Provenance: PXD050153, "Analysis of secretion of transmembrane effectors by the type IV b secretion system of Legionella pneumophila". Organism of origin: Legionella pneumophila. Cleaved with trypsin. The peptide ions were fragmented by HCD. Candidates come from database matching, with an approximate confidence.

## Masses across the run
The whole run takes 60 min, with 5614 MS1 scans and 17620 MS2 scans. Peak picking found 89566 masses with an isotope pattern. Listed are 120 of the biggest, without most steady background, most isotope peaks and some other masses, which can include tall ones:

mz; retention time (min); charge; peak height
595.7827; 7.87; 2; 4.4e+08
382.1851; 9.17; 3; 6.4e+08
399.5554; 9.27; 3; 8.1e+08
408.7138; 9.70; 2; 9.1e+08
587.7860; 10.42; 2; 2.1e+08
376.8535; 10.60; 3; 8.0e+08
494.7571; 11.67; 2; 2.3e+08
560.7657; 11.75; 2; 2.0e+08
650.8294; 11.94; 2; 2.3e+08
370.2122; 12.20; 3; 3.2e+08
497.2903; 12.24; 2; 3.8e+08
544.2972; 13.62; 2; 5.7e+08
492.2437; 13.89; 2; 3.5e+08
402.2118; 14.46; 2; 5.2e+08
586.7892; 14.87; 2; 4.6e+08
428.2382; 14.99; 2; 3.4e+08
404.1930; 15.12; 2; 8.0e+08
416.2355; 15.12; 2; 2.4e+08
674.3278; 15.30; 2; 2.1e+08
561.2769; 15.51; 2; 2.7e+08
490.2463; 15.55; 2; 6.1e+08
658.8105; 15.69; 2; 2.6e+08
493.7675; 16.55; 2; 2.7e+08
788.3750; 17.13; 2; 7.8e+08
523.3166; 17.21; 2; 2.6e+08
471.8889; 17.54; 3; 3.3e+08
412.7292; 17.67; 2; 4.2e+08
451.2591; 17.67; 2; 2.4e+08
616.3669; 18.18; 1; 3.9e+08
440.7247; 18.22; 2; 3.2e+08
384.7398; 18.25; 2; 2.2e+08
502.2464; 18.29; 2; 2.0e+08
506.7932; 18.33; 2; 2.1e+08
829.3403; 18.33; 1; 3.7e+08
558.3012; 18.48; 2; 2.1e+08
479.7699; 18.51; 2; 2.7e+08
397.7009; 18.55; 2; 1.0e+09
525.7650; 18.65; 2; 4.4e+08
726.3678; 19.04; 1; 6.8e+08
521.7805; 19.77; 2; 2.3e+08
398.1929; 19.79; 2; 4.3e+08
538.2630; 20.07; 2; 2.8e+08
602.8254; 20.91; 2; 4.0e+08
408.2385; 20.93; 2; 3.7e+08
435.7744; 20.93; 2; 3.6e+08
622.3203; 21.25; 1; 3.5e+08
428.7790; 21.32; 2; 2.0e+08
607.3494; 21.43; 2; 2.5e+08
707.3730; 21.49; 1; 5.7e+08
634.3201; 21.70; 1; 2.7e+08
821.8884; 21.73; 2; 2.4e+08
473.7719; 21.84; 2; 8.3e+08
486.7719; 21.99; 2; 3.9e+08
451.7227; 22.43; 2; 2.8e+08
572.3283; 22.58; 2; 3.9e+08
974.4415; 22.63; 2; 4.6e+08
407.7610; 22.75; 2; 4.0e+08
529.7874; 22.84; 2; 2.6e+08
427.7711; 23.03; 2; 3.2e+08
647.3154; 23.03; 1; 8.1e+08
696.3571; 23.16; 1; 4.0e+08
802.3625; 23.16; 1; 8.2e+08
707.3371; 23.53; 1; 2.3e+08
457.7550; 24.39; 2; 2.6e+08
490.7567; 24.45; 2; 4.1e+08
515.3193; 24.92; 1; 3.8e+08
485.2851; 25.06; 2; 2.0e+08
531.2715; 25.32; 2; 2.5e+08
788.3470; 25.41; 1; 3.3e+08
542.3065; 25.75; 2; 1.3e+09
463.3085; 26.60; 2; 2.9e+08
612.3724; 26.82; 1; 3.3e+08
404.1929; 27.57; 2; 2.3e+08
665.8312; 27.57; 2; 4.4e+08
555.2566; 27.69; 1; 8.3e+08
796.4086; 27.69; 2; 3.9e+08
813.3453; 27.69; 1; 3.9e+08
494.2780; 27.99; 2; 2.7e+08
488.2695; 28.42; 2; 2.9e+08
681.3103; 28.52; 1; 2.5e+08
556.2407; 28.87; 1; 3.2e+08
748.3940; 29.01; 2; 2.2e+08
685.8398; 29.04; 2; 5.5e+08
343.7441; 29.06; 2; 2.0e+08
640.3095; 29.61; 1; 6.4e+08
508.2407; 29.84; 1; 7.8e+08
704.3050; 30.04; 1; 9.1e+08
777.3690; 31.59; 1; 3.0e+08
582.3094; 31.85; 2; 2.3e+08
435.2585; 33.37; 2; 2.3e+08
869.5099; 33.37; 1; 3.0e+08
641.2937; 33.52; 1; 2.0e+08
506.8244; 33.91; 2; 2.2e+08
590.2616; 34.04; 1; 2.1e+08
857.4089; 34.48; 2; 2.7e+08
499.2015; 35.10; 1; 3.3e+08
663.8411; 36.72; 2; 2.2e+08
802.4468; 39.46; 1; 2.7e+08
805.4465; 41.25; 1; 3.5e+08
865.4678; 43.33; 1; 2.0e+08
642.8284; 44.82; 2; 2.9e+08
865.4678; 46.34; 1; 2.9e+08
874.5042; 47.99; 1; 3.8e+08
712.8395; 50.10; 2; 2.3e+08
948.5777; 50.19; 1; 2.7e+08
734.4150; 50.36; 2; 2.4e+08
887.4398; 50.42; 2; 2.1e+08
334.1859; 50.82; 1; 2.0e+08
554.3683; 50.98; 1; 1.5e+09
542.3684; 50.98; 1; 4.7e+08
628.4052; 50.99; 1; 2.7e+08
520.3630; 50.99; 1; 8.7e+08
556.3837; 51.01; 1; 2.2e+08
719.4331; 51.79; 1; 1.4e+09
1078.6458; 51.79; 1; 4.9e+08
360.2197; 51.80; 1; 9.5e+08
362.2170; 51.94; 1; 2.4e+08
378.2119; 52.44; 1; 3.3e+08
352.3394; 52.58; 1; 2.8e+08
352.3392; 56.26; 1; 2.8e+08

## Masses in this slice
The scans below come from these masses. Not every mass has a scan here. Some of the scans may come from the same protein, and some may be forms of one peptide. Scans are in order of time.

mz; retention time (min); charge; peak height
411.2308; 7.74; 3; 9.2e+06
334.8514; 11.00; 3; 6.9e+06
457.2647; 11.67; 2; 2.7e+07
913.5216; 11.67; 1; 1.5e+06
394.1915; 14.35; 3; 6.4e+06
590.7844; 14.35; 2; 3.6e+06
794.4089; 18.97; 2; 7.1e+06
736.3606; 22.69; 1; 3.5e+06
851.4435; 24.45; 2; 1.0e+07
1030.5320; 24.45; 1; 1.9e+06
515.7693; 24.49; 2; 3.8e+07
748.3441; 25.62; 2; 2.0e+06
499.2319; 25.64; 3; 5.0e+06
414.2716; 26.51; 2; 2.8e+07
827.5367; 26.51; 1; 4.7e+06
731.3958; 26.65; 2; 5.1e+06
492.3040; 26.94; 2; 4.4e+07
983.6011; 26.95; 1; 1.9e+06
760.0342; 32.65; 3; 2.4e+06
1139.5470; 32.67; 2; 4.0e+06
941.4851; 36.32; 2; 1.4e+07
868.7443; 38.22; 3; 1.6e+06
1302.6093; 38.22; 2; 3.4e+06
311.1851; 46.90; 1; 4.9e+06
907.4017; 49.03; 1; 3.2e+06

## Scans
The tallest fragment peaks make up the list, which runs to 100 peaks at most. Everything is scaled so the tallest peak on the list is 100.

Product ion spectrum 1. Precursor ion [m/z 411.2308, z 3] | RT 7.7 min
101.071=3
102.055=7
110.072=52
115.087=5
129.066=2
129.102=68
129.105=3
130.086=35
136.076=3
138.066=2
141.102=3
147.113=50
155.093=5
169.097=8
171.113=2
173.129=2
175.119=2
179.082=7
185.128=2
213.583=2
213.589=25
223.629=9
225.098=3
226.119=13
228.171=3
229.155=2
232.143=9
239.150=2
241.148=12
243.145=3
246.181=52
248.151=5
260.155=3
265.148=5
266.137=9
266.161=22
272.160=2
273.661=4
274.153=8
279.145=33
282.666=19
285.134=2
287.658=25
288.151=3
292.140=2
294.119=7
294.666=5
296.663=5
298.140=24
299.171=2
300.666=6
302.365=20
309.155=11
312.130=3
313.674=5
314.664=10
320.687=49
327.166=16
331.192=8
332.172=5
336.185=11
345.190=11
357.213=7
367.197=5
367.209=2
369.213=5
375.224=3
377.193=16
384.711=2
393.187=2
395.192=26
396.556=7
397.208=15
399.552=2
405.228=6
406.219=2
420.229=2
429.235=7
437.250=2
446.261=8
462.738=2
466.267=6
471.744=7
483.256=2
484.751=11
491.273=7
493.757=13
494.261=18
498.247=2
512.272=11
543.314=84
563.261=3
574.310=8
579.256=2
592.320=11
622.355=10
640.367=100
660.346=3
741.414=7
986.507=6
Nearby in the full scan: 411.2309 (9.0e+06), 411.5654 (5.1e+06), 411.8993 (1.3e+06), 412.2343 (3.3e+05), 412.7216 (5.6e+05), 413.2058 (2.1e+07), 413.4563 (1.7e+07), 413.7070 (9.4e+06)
Fragment ions: 147.113 -> y1; 246.181 -> y2; 375.224 -> y3; 446.261 -> y4; 543.314 -> y5; 272.160 -> y5++; 640.367 -> y6; 320.687 -> y6++; 741.414 -> y7; 266.161 -> b2; 491.273 -> b4; 592.320 -> b5; 296.663 -> b5++; 345.190 -> b6++; 429.235 -> b8++; 986.507 -> b9; 493.757 -> b9++; 129.102 -> y1-H2O; 130.086 -> y1-NH3; 228.171 -> y2-H2O; 229.155 -> y2-NH3; 357.213 -> y3-H2O; 622.355 -> y6-H2O; 248.151 -> b2-H2O; 574.310 -> b5-H2O; 287.658 -> b5-H2O++; 288.151 -> b5-NH3++; 336.185 -> b6-H2O++; 384.711 -> b7-H2O++; 420.229 -> b8-H2O++; 484.751 -> b9-H2O++; 405.228 -> precursor-H2O+++; 141.102 -> internal-PA-CO; 169.097 -> internal-PA; 226.119 -> internal-PQ; 298.140 -> internal-PAE; 309.155 -> internal-PQT-H2O; 327.166 -> internal-PQT; 367.197 -> internal-TPPA; 395.192 -> internal-PPAE; 397.208 -> internal-PAEV; 494.261 -> internal-PPAEV; 101.071 -> imm(Q); 102.055 -> imm(E); 110.072 -> imm(H)
Peptide: HKPQTPPAEVK, secure

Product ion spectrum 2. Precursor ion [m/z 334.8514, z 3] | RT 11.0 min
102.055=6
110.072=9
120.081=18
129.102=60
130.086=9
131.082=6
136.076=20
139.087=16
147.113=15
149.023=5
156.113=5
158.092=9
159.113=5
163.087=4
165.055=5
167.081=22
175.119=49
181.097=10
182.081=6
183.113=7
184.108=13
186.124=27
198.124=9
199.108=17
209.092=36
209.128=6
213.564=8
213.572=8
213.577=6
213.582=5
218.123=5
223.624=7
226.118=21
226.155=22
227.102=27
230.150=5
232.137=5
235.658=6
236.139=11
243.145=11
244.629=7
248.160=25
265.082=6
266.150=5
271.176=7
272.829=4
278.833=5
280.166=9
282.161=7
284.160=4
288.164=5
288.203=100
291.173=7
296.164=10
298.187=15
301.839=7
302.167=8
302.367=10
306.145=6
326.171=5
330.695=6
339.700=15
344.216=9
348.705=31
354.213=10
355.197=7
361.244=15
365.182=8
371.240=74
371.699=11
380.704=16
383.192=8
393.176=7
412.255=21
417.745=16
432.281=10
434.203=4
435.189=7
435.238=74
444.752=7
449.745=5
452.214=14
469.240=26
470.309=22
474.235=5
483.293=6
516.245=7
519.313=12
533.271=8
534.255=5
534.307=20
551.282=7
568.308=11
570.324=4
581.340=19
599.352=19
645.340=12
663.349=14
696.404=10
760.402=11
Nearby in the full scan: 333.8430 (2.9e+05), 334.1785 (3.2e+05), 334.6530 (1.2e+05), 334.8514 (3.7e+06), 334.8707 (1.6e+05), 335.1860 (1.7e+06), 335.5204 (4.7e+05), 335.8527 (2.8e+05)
Fragment ions: 175.119 -> y1; 288.203 -> y2; 435.238 -> y3; 218.123 -> y3++; 534.307 -> y4; 663.349 -> y5; 760.402 -> y6; 380.704 -> y6++; 444.752 -> y7++; 243.145 -> b2; 469.240 -> b4; 568.308 -> b5; 158.092 -> y1-NH3; 271.176 -> y2-NH3; 371.240 -> y3-CH4SO; 186.124 -> y3-CH4SO++; 470.309 -> y4-CH4SO; 599.352 -> y5-CH4SO; 645.340 -> y5-H2O; 696.404 -> y6-CH4SO; 348.705 -> y6-CH4SO++; 371.699 -> y6-H2O++; 226.118 -> b2-NH3; 452.214 -> b4-NH3; 551.282 -> b5-NH3; 326.171 -> internal-PEV; 355.197 -> internal-KPE; 102.055 -> imm(E)
Peptide: NKPEVM(ox)LR, secure

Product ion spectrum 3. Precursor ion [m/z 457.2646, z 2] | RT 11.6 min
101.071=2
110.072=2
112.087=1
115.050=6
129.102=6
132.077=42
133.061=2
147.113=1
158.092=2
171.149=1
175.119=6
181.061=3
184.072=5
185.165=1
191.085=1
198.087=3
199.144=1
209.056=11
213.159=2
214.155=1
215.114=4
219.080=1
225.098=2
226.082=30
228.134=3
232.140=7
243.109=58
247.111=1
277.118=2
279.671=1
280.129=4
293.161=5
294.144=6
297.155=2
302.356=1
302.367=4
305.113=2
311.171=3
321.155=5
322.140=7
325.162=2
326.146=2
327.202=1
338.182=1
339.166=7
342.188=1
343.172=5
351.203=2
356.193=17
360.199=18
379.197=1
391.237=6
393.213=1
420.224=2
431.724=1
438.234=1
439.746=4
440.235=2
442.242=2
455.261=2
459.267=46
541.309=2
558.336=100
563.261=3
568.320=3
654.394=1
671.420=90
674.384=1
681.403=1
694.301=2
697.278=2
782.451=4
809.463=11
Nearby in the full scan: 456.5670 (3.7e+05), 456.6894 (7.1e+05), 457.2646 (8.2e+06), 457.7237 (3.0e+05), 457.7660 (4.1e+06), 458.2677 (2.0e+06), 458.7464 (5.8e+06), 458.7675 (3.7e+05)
Fragment ions: 175.119 -> y1; 232.140 -> y2; 360.199 -> y3; 459.267 -> y4; 558.336 -> y5; 279.671 -> y5++; 671.420 -> y6; 243.109 -> b2; 356.193 -> b3; 455.261 -> b4; 158.092 -> y1-NH3; 342.188 -> y3-H2O; 343.172 -> y3-NH3; 442.242 -> y4-NH3; 541.309 -> y5-NH3; 654.394 -> y6-NH3; 782.451 -> y7-NH3; 225.098 -> b2-H2O; 226.082 -> b2-NH3; 338.182 -> b3-H2O; 339.166 -> b3-NH3; 438.234 -> b4-NH3; 215.114 -> a2; 171.149 -> internal-VV-CO; 185.165 -> internal-IV-CO; 199.144 -> internal-VV; 213.159 -> internal-IV; 228.134 -> internal-VQ; 327.202 -> internal-VVQ; 101.071 -> imm(Q); 112.087 -> imm(R-NH3)
Peptide: NQIVVQGR, secure

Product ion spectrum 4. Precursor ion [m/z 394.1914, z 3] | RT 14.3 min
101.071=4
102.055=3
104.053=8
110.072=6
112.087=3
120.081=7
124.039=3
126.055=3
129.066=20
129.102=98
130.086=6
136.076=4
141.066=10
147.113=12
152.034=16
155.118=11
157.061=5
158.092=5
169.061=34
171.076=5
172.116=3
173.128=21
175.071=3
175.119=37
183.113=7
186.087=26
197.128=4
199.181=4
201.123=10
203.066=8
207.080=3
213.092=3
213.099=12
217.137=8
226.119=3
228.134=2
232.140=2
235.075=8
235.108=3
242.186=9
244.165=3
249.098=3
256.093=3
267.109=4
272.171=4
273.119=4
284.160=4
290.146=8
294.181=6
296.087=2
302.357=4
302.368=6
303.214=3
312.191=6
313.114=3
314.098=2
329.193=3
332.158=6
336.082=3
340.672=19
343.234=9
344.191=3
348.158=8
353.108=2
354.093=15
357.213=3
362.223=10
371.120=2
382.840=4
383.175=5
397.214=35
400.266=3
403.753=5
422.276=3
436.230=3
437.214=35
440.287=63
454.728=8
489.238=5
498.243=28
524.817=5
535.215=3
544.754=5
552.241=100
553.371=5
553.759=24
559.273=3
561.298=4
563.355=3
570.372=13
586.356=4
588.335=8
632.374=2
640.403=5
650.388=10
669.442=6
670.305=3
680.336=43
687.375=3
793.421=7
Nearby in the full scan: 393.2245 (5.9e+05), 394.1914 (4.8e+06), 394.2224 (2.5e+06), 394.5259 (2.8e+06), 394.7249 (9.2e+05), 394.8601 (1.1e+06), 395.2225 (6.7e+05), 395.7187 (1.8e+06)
Fragment ions: 175.119 -> y1; 290.146 -> y2; 437.214 -> y3; 552.241 -> y4; 680.336 -> y5; 340.672 -> y5++; 793.421 -> y6; 397.214 -> y6++; 454.728 -> y7++; 498.243 -> y8++; 186.087 -> b2; 273.119 -> b3; 535.215 -> y4-NH3; 332.158 -> y5-NH3++; 489.238 -> y8-H2O++; 553.759 -> y9-NH3++; 169.061 -> b2-NH3; 256.093 -> b3-NH3; 371.120 -> b4-NH3; 158.092 -> a2; 175.071 -> internal-SD-CO; 203.066 -> internal-SD; 242.186 -> internal-LK; 357.213 -> internal-DLK; 101.071 -> imm(Q); 112.087 -> imm(R-NH3); 120.081 -> imm(F)
Peptide: GQSDLKDFDR, secure

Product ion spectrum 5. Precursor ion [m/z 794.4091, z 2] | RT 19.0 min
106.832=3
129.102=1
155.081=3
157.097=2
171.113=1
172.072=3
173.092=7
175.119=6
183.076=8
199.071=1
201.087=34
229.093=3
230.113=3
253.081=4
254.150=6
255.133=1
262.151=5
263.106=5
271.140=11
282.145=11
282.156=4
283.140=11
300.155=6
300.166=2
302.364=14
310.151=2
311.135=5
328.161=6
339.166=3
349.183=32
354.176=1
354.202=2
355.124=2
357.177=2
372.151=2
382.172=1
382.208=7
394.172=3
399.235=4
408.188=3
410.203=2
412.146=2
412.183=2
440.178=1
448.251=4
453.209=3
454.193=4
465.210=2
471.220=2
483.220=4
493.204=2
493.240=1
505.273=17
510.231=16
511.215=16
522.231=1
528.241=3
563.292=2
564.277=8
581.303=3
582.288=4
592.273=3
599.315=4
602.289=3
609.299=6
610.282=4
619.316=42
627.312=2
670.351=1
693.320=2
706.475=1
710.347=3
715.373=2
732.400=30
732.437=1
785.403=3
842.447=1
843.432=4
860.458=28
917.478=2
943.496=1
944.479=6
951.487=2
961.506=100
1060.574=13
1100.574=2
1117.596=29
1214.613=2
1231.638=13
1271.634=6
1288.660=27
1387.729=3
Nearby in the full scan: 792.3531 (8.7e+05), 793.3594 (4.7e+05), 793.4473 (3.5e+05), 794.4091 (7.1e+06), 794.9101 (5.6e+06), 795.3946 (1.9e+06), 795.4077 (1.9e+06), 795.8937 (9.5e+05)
Fragment ions: 175.119 -> y1; 262.151 -> y2; 349.183 -> y3; 448.251 -> y4; 505.273 -> y5; 619.316 -> y6; 732.400 -> y7; 860.458 -> y8; 961.506 -> y9; 1060.574 -> y10; 1117.596 -> y11; 1231.638 -> y12; 1288.660 -> y13; 1387.729 -> y14; 201.087 -> b2; 300.155 -> b3; 357.177 -> b4; 471.220 -> b5; 528.241 -> b6; 627.312 -> b7; 602.289 -> y6-NH3; 715.373 -> y7-NH3; 842.447 -> y8-H2O; 843.432 -> y8-NH3; 943.496 -> y9-H2O; 944.479 -> y9-NH3; 1100.574 -> y11-NH3; 1214.613 -> y12-NH3; 1271.634 -> y13-NH3; 183.076 -> b2-H2O; 282.145 -> b3-H2O; 339.166 -> b4-H2O; 453.209 -> b5-H2O; 454.193 -> b5-NH3; 510.231 -> b6-H2O; 511.215 -> b6-NH3; 609.299 -> b7-H2O; 610.282 -> b7-NH3; 710.347 -> b8-H2O; 951.487 -> b10-H2O; 173.092 -> a2; 599.315 -> a7; 785.403 -> precursor-H2O++; 129.102 -> internal-VG-CO; 157.097 -> internal-VG; 171.113 -> internal-AV; 172.072 -> internal-GN; 229.093 -> internal-GNG; 230.113 -> internal-TQ; 271.140 -> internal-VGN; 328.161 -> internal-VGNG
Peptide: EAVGNGVTQINGVSSR, secure

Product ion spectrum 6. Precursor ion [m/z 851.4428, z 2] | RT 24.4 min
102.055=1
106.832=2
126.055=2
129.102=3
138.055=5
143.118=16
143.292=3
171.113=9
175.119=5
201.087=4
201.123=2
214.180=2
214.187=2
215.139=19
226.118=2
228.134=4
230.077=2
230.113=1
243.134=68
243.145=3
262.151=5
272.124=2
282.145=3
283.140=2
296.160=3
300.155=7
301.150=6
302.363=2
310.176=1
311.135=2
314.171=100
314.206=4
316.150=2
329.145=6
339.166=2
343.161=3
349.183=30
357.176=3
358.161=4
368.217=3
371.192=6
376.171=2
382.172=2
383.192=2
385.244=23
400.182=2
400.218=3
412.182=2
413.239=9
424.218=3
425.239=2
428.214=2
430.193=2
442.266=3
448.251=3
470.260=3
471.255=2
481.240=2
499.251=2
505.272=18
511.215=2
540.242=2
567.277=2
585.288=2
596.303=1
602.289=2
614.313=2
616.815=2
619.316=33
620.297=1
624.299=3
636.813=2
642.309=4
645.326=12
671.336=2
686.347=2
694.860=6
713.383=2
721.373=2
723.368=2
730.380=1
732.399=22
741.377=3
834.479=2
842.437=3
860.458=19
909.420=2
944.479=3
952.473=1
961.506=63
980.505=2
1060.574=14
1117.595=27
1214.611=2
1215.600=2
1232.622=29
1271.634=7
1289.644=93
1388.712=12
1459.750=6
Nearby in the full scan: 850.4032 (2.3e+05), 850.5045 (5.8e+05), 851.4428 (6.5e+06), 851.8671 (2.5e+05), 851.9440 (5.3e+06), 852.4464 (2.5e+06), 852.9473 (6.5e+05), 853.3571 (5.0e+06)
Against scan 5, this peptide measures about 114.07 Da heavier. The peaks in common include that scan's y4, y5, y6, y7, y8, y9, y10 and y11. Moved by the same mass: scan 5's b5 to 585.288 (b6 here), b6 to 642.309 (b7 here), b7 to 741.377 (b8 here).
Fragment ions: 175.119 -> y1; 262.151 -> y2; 349.183 -> y3; 448.251 -> y4; 505.272 -> y5; 619.316 -> y6; 732.399 -> y7; 860.458 -> y8; 961.506 -> y9; 1060.574 -> y10; 1117.595 -> y11; 1232.622 -> y12; 616.815 -> y12++; 1289.644 -> y13; 645.326 -> y13++; 1388.712 -> y14; 694.860 -> y14++; 1459.750 -> y15; 730.380 -> y15++; 243.134 -> b2; 314.171 -> b3; 413.239 -> b4; 470.260 -> b5; 585.288 -> b6; 642.309 -> b7; 741.377 -> b8; 602.289 -> y6-NH3; 944.479 -> y9-NH3; 1214.611 -> y12-H2O; 1215.600 -> y12-NH3; 1271.634 -> y13-H2O; 636.813 -> y13-NH3++; 686.347 -> y14-NH3++; 721.373 -> y15-H2O++; 296.160 -> b3-H2O; 567.277 -> b6-H2O; 624.299 -> b7-H2O; 723.368 -> b8-H2O; 952.473 -> b10-H2O; 215.139 -> a2; 385.244 -> a4; 442.266 -> a5; 614.313 -> a7; 713.383 -> a8; 143.118 -> internal-AV-CO; 171.113 -> internal-AV; 201.087 -> internal-EA; 201.123 -> internal-VT; 228.134 -> internal-IN; 230.077 -> internal-GN(deam)G; 230.113 -> internal-TQ; 272.124 -> internal-VGN(deam); 282.145 -> internal-EAV-H2O; 300.155 -> internal-EAV; 329.145 -> internal-VGN(deam)G; 343.161 -> internal-AVGN(deam); 357.176 -> internal-EAVG; 102.055 -> imm(E)
Peptide: LEAVGN(deam)GVTQINGVSSR, secure

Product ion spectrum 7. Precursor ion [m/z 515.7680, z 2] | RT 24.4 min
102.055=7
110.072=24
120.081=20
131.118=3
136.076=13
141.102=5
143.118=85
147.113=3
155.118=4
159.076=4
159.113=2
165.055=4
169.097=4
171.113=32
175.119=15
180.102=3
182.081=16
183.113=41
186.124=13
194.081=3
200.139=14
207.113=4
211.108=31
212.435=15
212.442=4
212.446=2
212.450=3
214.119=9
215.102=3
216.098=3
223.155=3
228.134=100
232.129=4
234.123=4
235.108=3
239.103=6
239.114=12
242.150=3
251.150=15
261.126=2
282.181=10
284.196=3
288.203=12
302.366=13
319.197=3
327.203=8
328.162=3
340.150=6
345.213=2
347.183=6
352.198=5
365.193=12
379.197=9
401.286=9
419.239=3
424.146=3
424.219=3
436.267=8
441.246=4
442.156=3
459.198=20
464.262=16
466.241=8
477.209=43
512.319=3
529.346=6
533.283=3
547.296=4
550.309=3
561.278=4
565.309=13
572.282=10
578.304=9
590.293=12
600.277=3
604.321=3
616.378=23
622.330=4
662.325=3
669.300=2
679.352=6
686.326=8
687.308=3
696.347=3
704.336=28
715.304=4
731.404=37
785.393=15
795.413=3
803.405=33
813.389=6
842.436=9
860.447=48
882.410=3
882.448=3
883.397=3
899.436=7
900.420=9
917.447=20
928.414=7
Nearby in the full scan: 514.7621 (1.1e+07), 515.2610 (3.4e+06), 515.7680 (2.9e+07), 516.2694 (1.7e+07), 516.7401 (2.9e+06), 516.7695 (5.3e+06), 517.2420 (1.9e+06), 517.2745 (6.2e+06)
Fragment ions: 182.081 -> y1; 239.103 -> y2; 340.150 -> y3; 477.209 -> y4; 590.293 -> y5; 704.336 -> y6; 803.405 -> y7; 917.447 -> y8; 228.134 -> b2; 327.203 -> b3; 441.246 -> b4; 459.198 -> y4-H2O; 572.282 -> y5-H2O; 686.326 -> y6-H2O; 687.308 -> y6-NH3; 785.393 -> y7-H2O; 899.436 -> y8-H2O; 900.420 -> y8-NH3; 211.108 -> b2-NH3; 424.219 -> b4-NH3; 200.139 -> a2; 328.162 -> internal-NVN; 352.198 -> internal-LHT; 365.193 -> internal-NLH; 464.262 -> internal-VNLH; 466.241 -> internal-NLHT; 110.072 -> imm(H); 136.076 -> imm(Y)
Peptide: LNVNLHTGY, secure

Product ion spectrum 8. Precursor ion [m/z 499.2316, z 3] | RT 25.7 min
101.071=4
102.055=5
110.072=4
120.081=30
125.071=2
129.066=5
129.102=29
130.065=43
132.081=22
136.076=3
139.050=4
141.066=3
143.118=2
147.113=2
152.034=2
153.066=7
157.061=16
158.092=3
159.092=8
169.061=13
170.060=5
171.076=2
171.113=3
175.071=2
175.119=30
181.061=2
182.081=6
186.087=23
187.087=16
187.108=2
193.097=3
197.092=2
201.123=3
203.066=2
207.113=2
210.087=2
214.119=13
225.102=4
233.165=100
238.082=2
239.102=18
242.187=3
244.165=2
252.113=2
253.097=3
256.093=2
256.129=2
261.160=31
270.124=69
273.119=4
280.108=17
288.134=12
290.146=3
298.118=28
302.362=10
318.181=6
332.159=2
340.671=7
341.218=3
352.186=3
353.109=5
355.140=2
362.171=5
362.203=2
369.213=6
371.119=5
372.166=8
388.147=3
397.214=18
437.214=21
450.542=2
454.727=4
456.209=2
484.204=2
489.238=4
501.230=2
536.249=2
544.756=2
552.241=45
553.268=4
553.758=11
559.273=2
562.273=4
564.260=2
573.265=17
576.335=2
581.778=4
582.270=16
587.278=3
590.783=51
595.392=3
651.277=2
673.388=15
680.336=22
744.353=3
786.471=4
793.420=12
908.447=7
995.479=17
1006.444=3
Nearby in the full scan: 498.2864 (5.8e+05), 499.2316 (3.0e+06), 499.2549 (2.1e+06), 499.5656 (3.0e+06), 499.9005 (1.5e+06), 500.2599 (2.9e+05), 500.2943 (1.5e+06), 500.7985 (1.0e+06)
Relative to scan 4, the neutral mass is about 315.12 Da heavier. Recurring here: scan 4's y2, y3, y4, y5, y5++, y6, y6++ and y7++.
Fragment ions: 175.119 -> y1; 290.146 -> y2; 437.214 -> y3; 552.241 -> y4; 680.336 -> y5; 340.671 -> y5++; 793.420 -> y6; 397.214 -> y6++; 908.447 -> y7; 454.727 -> y7++; 995.479 -> y8; 562.273 -> y9++; 590.783 -> y10++; 158.092 -> y1-NH3; 273.119 -> y2-NH3; 332.159 -> y5-NH3++; 489.238 -> y8-H2O++; 553.268 -> y9-H2O++; 553.758 -> y9-NH3++; 581.778 -> y10-H2O++; 582.270 -> y10-NH3++; 298.118 -> b2-H2O; 355.140 -> b3-H2O; 102.055 -> a1; 288.134 -> a2; 372.166 -> internal-WGQ; 388.147 -> internal-GQSD; 101.071 -> imm(Q); 120.081 -> imm(F); 159.092 -> imm(W)
Peptide: EWGQSDLKDFDR, secure

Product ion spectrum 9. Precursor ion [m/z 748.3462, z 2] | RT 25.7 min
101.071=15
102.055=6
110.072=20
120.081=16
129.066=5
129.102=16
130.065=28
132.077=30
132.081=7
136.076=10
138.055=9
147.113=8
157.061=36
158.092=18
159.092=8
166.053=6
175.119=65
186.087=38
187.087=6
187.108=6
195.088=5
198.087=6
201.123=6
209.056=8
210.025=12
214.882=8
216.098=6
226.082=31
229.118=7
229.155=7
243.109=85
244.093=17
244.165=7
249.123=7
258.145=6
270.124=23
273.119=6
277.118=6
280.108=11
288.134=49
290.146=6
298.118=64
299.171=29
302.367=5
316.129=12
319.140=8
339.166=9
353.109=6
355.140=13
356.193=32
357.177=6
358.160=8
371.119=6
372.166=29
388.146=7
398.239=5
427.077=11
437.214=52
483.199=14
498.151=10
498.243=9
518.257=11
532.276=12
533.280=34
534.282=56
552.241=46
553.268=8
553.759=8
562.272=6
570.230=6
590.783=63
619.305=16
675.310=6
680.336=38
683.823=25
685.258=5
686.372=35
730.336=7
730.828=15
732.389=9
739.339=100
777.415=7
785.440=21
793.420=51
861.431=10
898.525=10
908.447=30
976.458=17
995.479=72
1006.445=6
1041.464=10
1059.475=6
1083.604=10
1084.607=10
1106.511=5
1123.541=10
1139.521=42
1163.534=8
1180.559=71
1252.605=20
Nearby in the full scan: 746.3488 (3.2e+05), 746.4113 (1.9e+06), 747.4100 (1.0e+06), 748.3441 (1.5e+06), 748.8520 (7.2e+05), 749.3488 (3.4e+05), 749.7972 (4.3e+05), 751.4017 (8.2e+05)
The same neutral mass as scan 8, in a different charge state and at about the same time. Shared peaks include scan 8's y3, y4, y5, y6, y7, y8, y9++ and y10++.
Fragment ions: 175.119 -> y1; 290.146 -> y2; 437.214 -> y3; 552.241 -> y4; 680.336 -> y5; 793.420 -> y6; 908.447 -> y7; 995.479 -> y8; 498.243 -> y8++; 1123.541 -> y9; 562.272 -> y9++; 1180.559 -> y10; 590.783 -> y10++; 683.823 -> y11++; 316.129 -> b2; 1059.475 -> b9; 158.092 -> y1-NH3; 273.119 -> y2-NH3; 1106.511 -> y9-NH3; 553.268 -> y9-H2O++; 553.759 -> y9-NH3++; 1163.534 -> y10-NH3; 675.310 -> y11-NH3++; 298.118 -> b2-H2O; 355.140 -> b3-H2O; 483.199 -> b4-H2O; 570.230 -> b5-H2O; 685.258 -> b6-H2O; 1041.464 -> b9-H2O; 102.055 -> a1; 288.134 -> a2; 739.339 -> precursor-H2O++; 186.087 -> internal-GQ; 198.087 -> internal-QS-H2O; 201.123 -> internal-DL-CO; 216.098 -> internal-QS; 229.118 -> internal-DL; 372.166 -> internal-WGQ; 388.146 -> internal-GQSD; 101.071 -> imm(Q); 120.081 -> imm(F); 159.092 -> imm(W)
Peptide: EWGQSDLKDFDR, secure

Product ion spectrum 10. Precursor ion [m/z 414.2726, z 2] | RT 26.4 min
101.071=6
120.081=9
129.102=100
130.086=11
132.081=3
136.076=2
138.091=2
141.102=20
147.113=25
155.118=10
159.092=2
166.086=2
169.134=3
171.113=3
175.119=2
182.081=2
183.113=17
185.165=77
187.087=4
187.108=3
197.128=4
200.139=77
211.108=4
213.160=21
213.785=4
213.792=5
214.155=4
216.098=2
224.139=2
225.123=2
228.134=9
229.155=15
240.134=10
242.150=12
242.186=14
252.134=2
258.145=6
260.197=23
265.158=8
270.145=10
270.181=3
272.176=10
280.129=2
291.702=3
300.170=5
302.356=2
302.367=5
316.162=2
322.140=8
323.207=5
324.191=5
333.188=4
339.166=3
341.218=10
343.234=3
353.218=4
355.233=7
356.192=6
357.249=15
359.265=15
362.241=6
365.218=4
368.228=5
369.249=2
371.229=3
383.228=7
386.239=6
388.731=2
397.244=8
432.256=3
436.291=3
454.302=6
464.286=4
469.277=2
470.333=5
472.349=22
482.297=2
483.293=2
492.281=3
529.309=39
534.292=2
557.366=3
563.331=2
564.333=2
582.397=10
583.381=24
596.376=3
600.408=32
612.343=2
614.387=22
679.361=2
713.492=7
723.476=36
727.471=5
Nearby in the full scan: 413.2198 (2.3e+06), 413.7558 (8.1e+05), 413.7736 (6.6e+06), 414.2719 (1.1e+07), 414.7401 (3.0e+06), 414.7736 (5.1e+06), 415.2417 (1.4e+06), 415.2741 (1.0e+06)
Fragment ions: 147.113 -> y1; 260.197 -> y2; 359.265 -> y3; 472.349 -> y4; 600.408 -> y5; 713.492 -> y6; 357.249 -> y6++; 228.134 -> b2; 356.192 -> b3; 469.277 -> b4; 129.102 -> y1-H2O; 130.086 -> y1-NH3; 242.186 -> y2-H2O; 583.381 -> y5-NH3; 211.108 -> b2-NH3; 339.166 -> b3-NH3; 200.139 -> a2; 341.218 -> internal-QIV; 355.233 -> internal-LQI; 454.302 -> internal-LQIV; 101.071 -> imm(Q)
Peptide: NLQIVLK, secure

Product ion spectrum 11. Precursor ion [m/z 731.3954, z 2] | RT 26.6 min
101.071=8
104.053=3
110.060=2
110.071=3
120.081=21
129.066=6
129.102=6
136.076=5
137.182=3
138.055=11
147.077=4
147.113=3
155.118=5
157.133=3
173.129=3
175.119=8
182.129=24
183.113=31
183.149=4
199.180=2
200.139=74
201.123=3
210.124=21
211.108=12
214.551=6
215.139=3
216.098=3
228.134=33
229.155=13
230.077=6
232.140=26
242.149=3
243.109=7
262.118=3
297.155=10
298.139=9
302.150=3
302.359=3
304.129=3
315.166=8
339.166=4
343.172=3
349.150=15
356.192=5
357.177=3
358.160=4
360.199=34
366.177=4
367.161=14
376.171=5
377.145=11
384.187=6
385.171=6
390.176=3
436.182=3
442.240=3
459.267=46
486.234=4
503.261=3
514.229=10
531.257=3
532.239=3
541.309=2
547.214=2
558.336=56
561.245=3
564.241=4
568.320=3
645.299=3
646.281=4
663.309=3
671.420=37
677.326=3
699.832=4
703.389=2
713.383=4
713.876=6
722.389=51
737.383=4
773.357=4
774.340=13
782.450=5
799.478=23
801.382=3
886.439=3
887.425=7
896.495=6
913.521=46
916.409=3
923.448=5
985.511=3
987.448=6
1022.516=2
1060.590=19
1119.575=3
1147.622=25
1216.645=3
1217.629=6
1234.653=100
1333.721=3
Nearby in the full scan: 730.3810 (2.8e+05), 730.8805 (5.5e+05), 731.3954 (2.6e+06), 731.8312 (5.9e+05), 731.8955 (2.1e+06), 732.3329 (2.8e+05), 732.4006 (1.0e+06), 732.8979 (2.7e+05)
Relative to scan 3, the neutral mass is about 548.26 Da heavier. Shared peaks include that scan's y1, y2, y3, y4, y5 and y6.
Fragment ions: 175.119 -> y1; 232.140 -> y2; 360.199 -> y3; 459.267 -> y4; 558.336 -> y5; 671.420 -> y6; 799.478 -> y7; 913.521 -> y8; 1060.590 -> y9; 1147.622 -> y10; 1234.653 -> y11; 1333.721 -> y12; 228.134 -> b2; 315.166 -> b3; 663.309 -> b6; 343.172 -> y3-NH3; 442.240 -> y4-NH3; 541.309 -> y5-NH3; 782.450 -> y7-NH3; 896.495 -> y8-NH3; 1216.645 -> y11-H2O; 1217.629 -> y11-NH3; 210.124 -> b2-H2O; 211.108 -> b2-NH3; 297.155 -> b3-H2O; 298.139 -> b3-NH3; 384.187 -> b4-H2O; 385.171 -> b4-NH3; 531.257 -> b5-H2O; 532.239 -> b5-NH3; 645.299 -> b6-H2O; 646.281 -> b6-NH3; 773.357 -> b7-H2O; 774.340 -> b7-NH3; 886.439 -> b8-H2O; 887.425 -> b8-NH3; 985.511 -> b9-H2O; 101.071 -> a1; 200.139 -> a2; 722.389 -> precursor-H2O++; 242.149 -> internal-QI; 243.109 -> internal-NQ; 262.118 -> internal-FN; 349.150 -> internal-SFN; 356.192 -> internal-NQI; 390.176 -> internal-FNQ; 436.182 -> internal-SSFN; 503.261 -> internal-FNQI; 120.081 -> imm(F)
Peptide: QVSSFNQIVVQGR, secure

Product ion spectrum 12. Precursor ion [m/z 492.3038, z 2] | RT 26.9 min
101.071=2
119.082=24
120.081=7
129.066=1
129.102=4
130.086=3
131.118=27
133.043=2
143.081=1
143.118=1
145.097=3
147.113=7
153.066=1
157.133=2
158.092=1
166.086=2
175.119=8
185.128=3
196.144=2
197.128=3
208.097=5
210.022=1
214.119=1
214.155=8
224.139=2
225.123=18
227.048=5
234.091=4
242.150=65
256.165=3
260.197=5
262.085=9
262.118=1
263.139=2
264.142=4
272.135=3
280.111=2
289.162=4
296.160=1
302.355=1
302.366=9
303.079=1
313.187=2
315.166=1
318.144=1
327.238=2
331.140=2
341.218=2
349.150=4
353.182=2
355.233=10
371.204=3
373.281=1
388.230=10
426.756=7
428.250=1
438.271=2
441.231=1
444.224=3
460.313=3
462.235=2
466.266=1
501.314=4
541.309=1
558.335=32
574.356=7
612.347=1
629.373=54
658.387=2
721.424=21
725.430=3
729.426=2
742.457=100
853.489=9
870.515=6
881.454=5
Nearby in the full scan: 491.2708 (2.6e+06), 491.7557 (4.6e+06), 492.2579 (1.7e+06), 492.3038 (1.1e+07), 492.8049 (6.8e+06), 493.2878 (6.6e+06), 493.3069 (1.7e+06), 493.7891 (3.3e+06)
Fragment ions: 175.119 -> y1; 289.162 -> y2; 388.230 -> y3; 501.314 -> y4; 558.335 -> y5; 629.373 -> y6; 742.457 -> y7; 870.515 -> y8; 242.150 -> b2; 355.233 -> b3; 158.092 -> y1-NH3; 272.135 -> y2-NH3; 371.204 -> y3-NH3; 541.309 -> y5-NH3; 612.347 -> y6-NH3; 725.430 -> y7-NH3; 853.489 -> y8-NH3; 224.139 -> b2-H2O; 225.123 -> b2-NH3; 466.266 -> b5-NH3; 214.155 -> a2; 327.238 -> a3; 129.066 -> internal-AG; 157.133 -> internal-LA-CO; 185.128 -> internal-LA; 214.119 -> internal-VN; 313.187 -> internal-QLA; 341.218 -> internal-AGIV; 101.071 -> imm(Q)
Peptide: IQLAGIVNR, secure

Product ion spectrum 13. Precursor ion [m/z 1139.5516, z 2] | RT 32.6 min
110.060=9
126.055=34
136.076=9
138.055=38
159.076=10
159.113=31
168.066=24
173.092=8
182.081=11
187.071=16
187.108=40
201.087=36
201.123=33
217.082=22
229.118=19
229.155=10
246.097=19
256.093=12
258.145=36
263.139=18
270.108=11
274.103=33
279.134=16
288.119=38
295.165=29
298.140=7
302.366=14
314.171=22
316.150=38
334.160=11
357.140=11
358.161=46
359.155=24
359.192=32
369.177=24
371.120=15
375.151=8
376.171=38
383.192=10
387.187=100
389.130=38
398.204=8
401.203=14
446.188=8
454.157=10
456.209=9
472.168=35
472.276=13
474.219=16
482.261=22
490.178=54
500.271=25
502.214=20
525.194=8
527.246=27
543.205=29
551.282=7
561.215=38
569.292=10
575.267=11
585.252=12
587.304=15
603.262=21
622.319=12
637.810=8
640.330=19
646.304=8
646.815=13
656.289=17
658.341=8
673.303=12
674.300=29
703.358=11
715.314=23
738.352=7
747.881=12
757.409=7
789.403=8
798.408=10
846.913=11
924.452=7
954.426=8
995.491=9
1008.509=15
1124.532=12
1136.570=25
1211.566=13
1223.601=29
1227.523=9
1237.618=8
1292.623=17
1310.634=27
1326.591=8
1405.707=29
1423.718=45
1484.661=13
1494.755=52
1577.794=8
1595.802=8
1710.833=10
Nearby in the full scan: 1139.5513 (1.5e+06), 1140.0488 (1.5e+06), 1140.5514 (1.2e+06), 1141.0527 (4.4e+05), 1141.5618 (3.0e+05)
Fragment ions: 182.081 -> y1; 295.165 -> y2; 187.108 -> b2; 258.145 -> b3; 387.187 -> b4; 500.271 -> b5; 587.304 -> b6; 658.341 -> b7; 757.409 -> b8; 1008.509 -> b10; 1136.570 -> b11; 1223.601 -> b12; 1310.634 -> b13; 1423.718 -> b14; 1494.755 -> b15; 747.881 -> b15++; 1595.802 -> b16; 798.408 -> b16++; 1710.833 -> b17; 369.177 -> b4-H2O; 482.261 -> b5-H2O; 569.292 -> b6-H2O; 640.330 -> b7-H2O; 1292.623 -> b13-H2O; 646.815 -> b13-H2O++; 1405.707 -> b14-H2O; 703.358 -> b14-H2O++; 1577.794 -> b16-H2O; 789.403 -> b16-H2O++; 846.913 -> b17-H2O++; 159.113 -> a2; 359.192 -> a4; 472.276 -> a5; 256.093 -> internal-DAS-H2O; 270.108 -> internal-ATD-H2O; 274.103 -> internal-DAS; 288.119 -> internal-ATD; 298.140 -> internal-SDI-H2O; 314.171 -> internal-AEI; 316.150 -> internal-SDI; 359.155 -> internal-ATDA; 375.151 -> internal-TDAS; 389.130 -> internal-DASD; 401.203 -> internal-AEIS; 136.076 -> imm(Y)
Peptide: SVAEISAVNHQSSLATDASDIY, secure

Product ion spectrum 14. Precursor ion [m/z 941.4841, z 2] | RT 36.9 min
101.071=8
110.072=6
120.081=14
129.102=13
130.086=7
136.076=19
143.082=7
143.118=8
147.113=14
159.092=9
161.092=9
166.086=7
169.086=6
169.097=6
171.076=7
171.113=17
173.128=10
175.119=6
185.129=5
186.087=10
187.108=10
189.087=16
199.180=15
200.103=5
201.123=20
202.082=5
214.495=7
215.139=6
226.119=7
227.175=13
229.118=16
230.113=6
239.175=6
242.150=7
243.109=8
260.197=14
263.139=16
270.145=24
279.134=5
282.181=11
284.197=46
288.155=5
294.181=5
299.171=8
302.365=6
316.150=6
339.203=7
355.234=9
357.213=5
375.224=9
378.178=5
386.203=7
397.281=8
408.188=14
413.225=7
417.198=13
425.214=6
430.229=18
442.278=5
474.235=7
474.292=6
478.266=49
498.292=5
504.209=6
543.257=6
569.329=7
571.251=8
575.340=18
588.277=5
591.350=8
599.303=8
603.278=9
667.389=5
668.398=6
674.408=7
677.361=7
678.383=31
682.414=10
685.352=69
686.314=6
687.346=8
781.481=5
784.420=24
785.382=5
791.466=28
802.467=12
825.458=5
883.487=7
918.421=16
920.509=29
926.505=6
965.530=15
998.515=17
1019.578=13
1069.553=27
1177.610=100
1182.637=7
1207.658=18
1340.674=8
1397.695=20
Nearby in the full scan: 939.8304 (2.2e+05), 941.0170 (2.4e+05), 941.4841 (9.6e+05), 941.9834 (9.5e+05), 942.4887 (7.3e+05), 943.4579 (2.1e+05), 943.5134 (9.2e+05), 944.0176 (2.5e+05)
Fragment ions: 147.113 -> y1; 260.197 -> y2; 375.224 -> y3; 474.292 -> y4; 575.340 -> y5; 674.408 -> y6; 802.467 -> y8; 965.530 -> y9; 1177.610 -> y11; 1340.674 -> y12; 1397.695 -> y13; 187.108 -> b2; 357.213 -> b4; 129.102 -> y1-H2O; 130.086 -> y1-NH3; 169.097 -> b2-H2O; 282.181 -> b3-H2O; 339.203 -> b4-H2O; 687.346 -> b7-H2O; 785.382 -> b8-NH3; 243.109 -> internal-GQG; 299.171 -> internal-LGQ; 316.150 -> internal-TVD; 386.203 -> internal-SLGQ; 504.209 -> internal-PDYGA; 603.278 -> internal-PDYGAV; 101.071 -> imm(Q); 136.076 -> imm(Y)
Peptide: VSLGQGYPDYGAVTVDIK, secure

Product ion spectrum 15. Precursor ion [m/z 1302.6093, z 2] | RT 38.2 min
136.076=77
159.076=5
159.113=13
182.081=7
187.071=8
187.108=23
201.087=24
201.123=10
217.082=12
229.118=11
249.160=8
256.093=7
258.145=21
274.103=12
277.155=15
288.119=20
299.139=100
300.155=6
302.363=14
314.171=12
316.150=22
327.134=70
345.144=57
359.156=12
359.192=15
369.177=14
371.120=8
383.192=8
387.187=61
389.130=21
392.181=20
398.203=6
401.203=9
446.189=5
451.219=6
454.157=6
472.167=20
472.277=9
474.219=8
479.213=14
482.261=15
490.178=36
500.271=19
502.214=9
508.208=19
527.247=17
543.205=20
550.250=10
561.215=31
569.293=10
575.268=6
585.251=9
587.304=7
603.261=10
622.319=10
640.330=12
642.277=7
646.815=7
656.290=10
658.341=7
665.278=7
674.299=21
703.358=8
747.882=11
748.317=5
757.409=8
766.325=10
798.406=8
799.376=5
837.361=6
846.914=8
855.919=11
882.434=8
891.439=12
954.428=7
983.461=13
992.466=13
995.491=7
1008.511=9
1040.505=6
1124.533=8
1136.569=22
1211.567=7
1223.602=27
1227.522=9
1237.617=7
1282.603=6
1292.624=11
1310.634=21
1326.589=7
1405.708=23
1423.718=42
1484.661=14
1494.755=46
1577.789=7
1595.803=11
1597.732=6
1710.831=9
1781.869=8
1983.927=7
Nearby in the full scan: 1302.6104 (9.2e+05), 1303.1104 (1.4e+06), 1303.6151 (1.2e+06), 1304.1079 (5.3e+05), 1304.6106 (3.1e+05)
Relative to scan 13, the neutral mass is about 326.12 Da heavier. Recurring here: that scan's b13, b14, b15, b15++, b16, b16++, b17 and y1.
Fragment ions: 182.081 -> y1; 345.144 -> y2; 508.208 -> y3; 187.108 -> b2; 258.145 -> b3; 387.187 -> b4; 500.271 -> b5; 587.304 -> b6; 658.341 -> b7; 757.409 -> b8; 1008.511 -> b10; 1136.569 -> b11; 1223.602 -> b12; 1310.634 -> b13; 1423.718 -> b14; 1494.755 -> b15; 747.882 -> b15++; 1595.803 -> b16; 798.406 -> b16++; 1710.831 -> b17; 855.919 -> b17++; 1781.869 -> b18; 891.439 -> b18++; 1983.927 -> b20; 992.466 -> b20++; 327.134 -> y2-H2O; 369.177 -> b4-H2O; 482.261 -> b5-H2O; 569.293 -> b6-H2O; 640.330 -> b7-H2O; 1292.624 -> b13-H2O; 646.815 -> b13-H2O++; 1405.708 -> b14-H2O; 703.358 -> b14-H2O++; 1577.789 -> b16-H2O; 846.914 -> b17-H2O++; 882.434 -> b18-H2O++; 983.461 -> b20-H2O++; 1040.505 -> b21-NH3++; 159.113 -> a2; 359.192 -> a4; 472.277 -> a5; 159.076 -> internal-SA; 187.071 -> internal-DA; 201.087 -> internal-AE; 201.123 -> internal-IS; 217.082 -> internal-TD; 229.118 -> internal-DI; 249.160 -> internal-IY-CO; 256.093 -> internal-DAS-H2O; 274.103 -> internal-DAS; 277.155 -> internal-IY; 288.119 -> internal-ATD; 300.155 -> internal-VAE; 314.171 -> internal-AEI; 316.150 -> internal-SDI; 359.156 -> internal-ATDA; 389.130 -> internal-DASD; 392.181 -> internal-DIY; 401.203 -> internal-AEIS; 479.213 -> internal-SDIY; 136.076 -> imm(Y)
Peptide: SVAEISAVNHQSSLATDASDIYYY, secure

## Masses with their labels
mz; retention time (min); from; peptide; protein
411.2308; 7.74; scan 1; HKPQTPPAEVK; Putative auto-transporter adhesin head GIN domain-containing protein (A0AAN5PFL7)
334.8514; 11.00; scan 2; NKPEVM(ox)LR; Putative auto-transporter adhesin head GIN domain-containing protein (A0AAN5PFL7)
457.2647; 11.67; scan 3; NQIVVQGR; Putative auto-transporter adhesin head GIN domain-containing protein (A0AAN5PFL7)
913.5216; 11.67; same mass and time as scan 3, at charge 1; NQIVVQGR; Putative auto-transporter adhesin head GIN domain-containing protein (A0AAN5PFL7)
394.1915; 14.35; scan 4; GQSDLKDFDR; Putative auto-transporter adhesin head GIN domain-containing protein (A0AAN5PFL7)
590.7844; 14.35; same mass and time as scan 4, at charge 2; GQSDLKDFDR; Putative auto-transporter adhesin head GIN domain-containing protein (A0AAN5PFL7)
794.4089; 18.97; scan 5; EAVGNGVTQINGVSSR; Putative auto-transporter adhesin head GIN domain-containing protein (A0AAN5PFL7)
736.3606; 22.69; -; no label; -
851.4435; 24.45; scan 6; LEAVGN(deam)GVTQINGVSSR; Putative auto-transporter adhesin head GIN domain-containing protein (A0AAN5PFL7)
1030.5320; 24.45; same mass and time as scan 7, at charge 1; LNVNLHTGY; Putative auto-transporter adhesin head GIN domain-containing protein (A0AAN5PFL7)
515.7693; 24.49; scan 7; LNVNLHTGY; Putative auto-transporter adhesin head GIN domain-containing protein (A0AAN5PFL7)
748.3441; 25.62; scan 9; EWGQSDLKDFDR; Putative auto-transporter adhesin head GIN domain-containing protein (A0AAN5PFL7)
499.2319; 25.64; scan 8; EWGQSDLKDFDR; Putative auto-transporter adhesin head GIN domain-containing protein (A0AAN5PFL7)
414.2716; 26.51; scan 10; NLQIVLK; Putative auto-transporter adhesin head GIN domain-containing protein (A0AAN5PFL7)
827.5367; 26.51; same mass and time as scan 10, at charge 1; NLQIVLK; Putative auto-transporter adhesin head GIN domain-containing protein (A0AAN5PFL7)
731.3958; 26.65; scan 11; QVSSFNQIVVQGR; Putative auto-transporter adhesin head GIN domain-containing protein (A0AAN5PFL7)
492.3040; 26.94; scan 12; IQLAGIVNR; Putative auto-transporter adhesin head GIN domain-containing protein (A0AAN5PFL7)
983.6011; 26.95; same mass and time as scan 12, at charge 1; IQLAGIVNR; Putative auto-transporter adhesin head GIN domain-containing protein (A0AAN5PFL7)
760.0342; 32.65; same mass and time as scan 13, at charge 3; SVAEISAVNHQSSLATDASDIY; Putative auto-transporter adhesin head GIN domain-containing protein (A0AAN5PFL7)
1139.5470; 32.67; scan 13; SVAEISAVNHQSSLATDASDIY; Putative auto-transporter adhesin head GIN domain-containing protein (A0AAN5PFL7)
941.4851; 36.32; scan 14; VSLGQGYPDYGAVTVDIK; Putative auto-transporter adhesin head GIN domain-containing protein (A0AAN5PFL7)
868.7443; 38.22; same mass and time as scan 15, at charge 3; SVAEISAVNHQSSLATDASDIYYY; Putative auto-transporter adhesin head GIN domain-containing protein (A0AAN5PFL7)
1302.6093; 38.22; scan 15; SVAEISAVNHQSSLATDASDIYYY; Putative auto-transporter adhesin head GIN domain-containing protein (A0AAN5PFL7)
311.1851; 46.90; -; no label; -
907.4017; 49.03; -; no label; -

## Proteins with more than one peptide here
- Scans 1, 2, 3, 4, 5, 6, 7, 8, 9, 10, 11, 12, 13, 14 and 15: 14 peptides of Putative auto-transporter adhesin head GIN domain-containing protein (JBJ86_04065, A0AAN5PFL7). These scans cover residues 21-31, 43-72, 92-109, 155-178, 222-230, 259-282 and 303-314 of its 320 residues.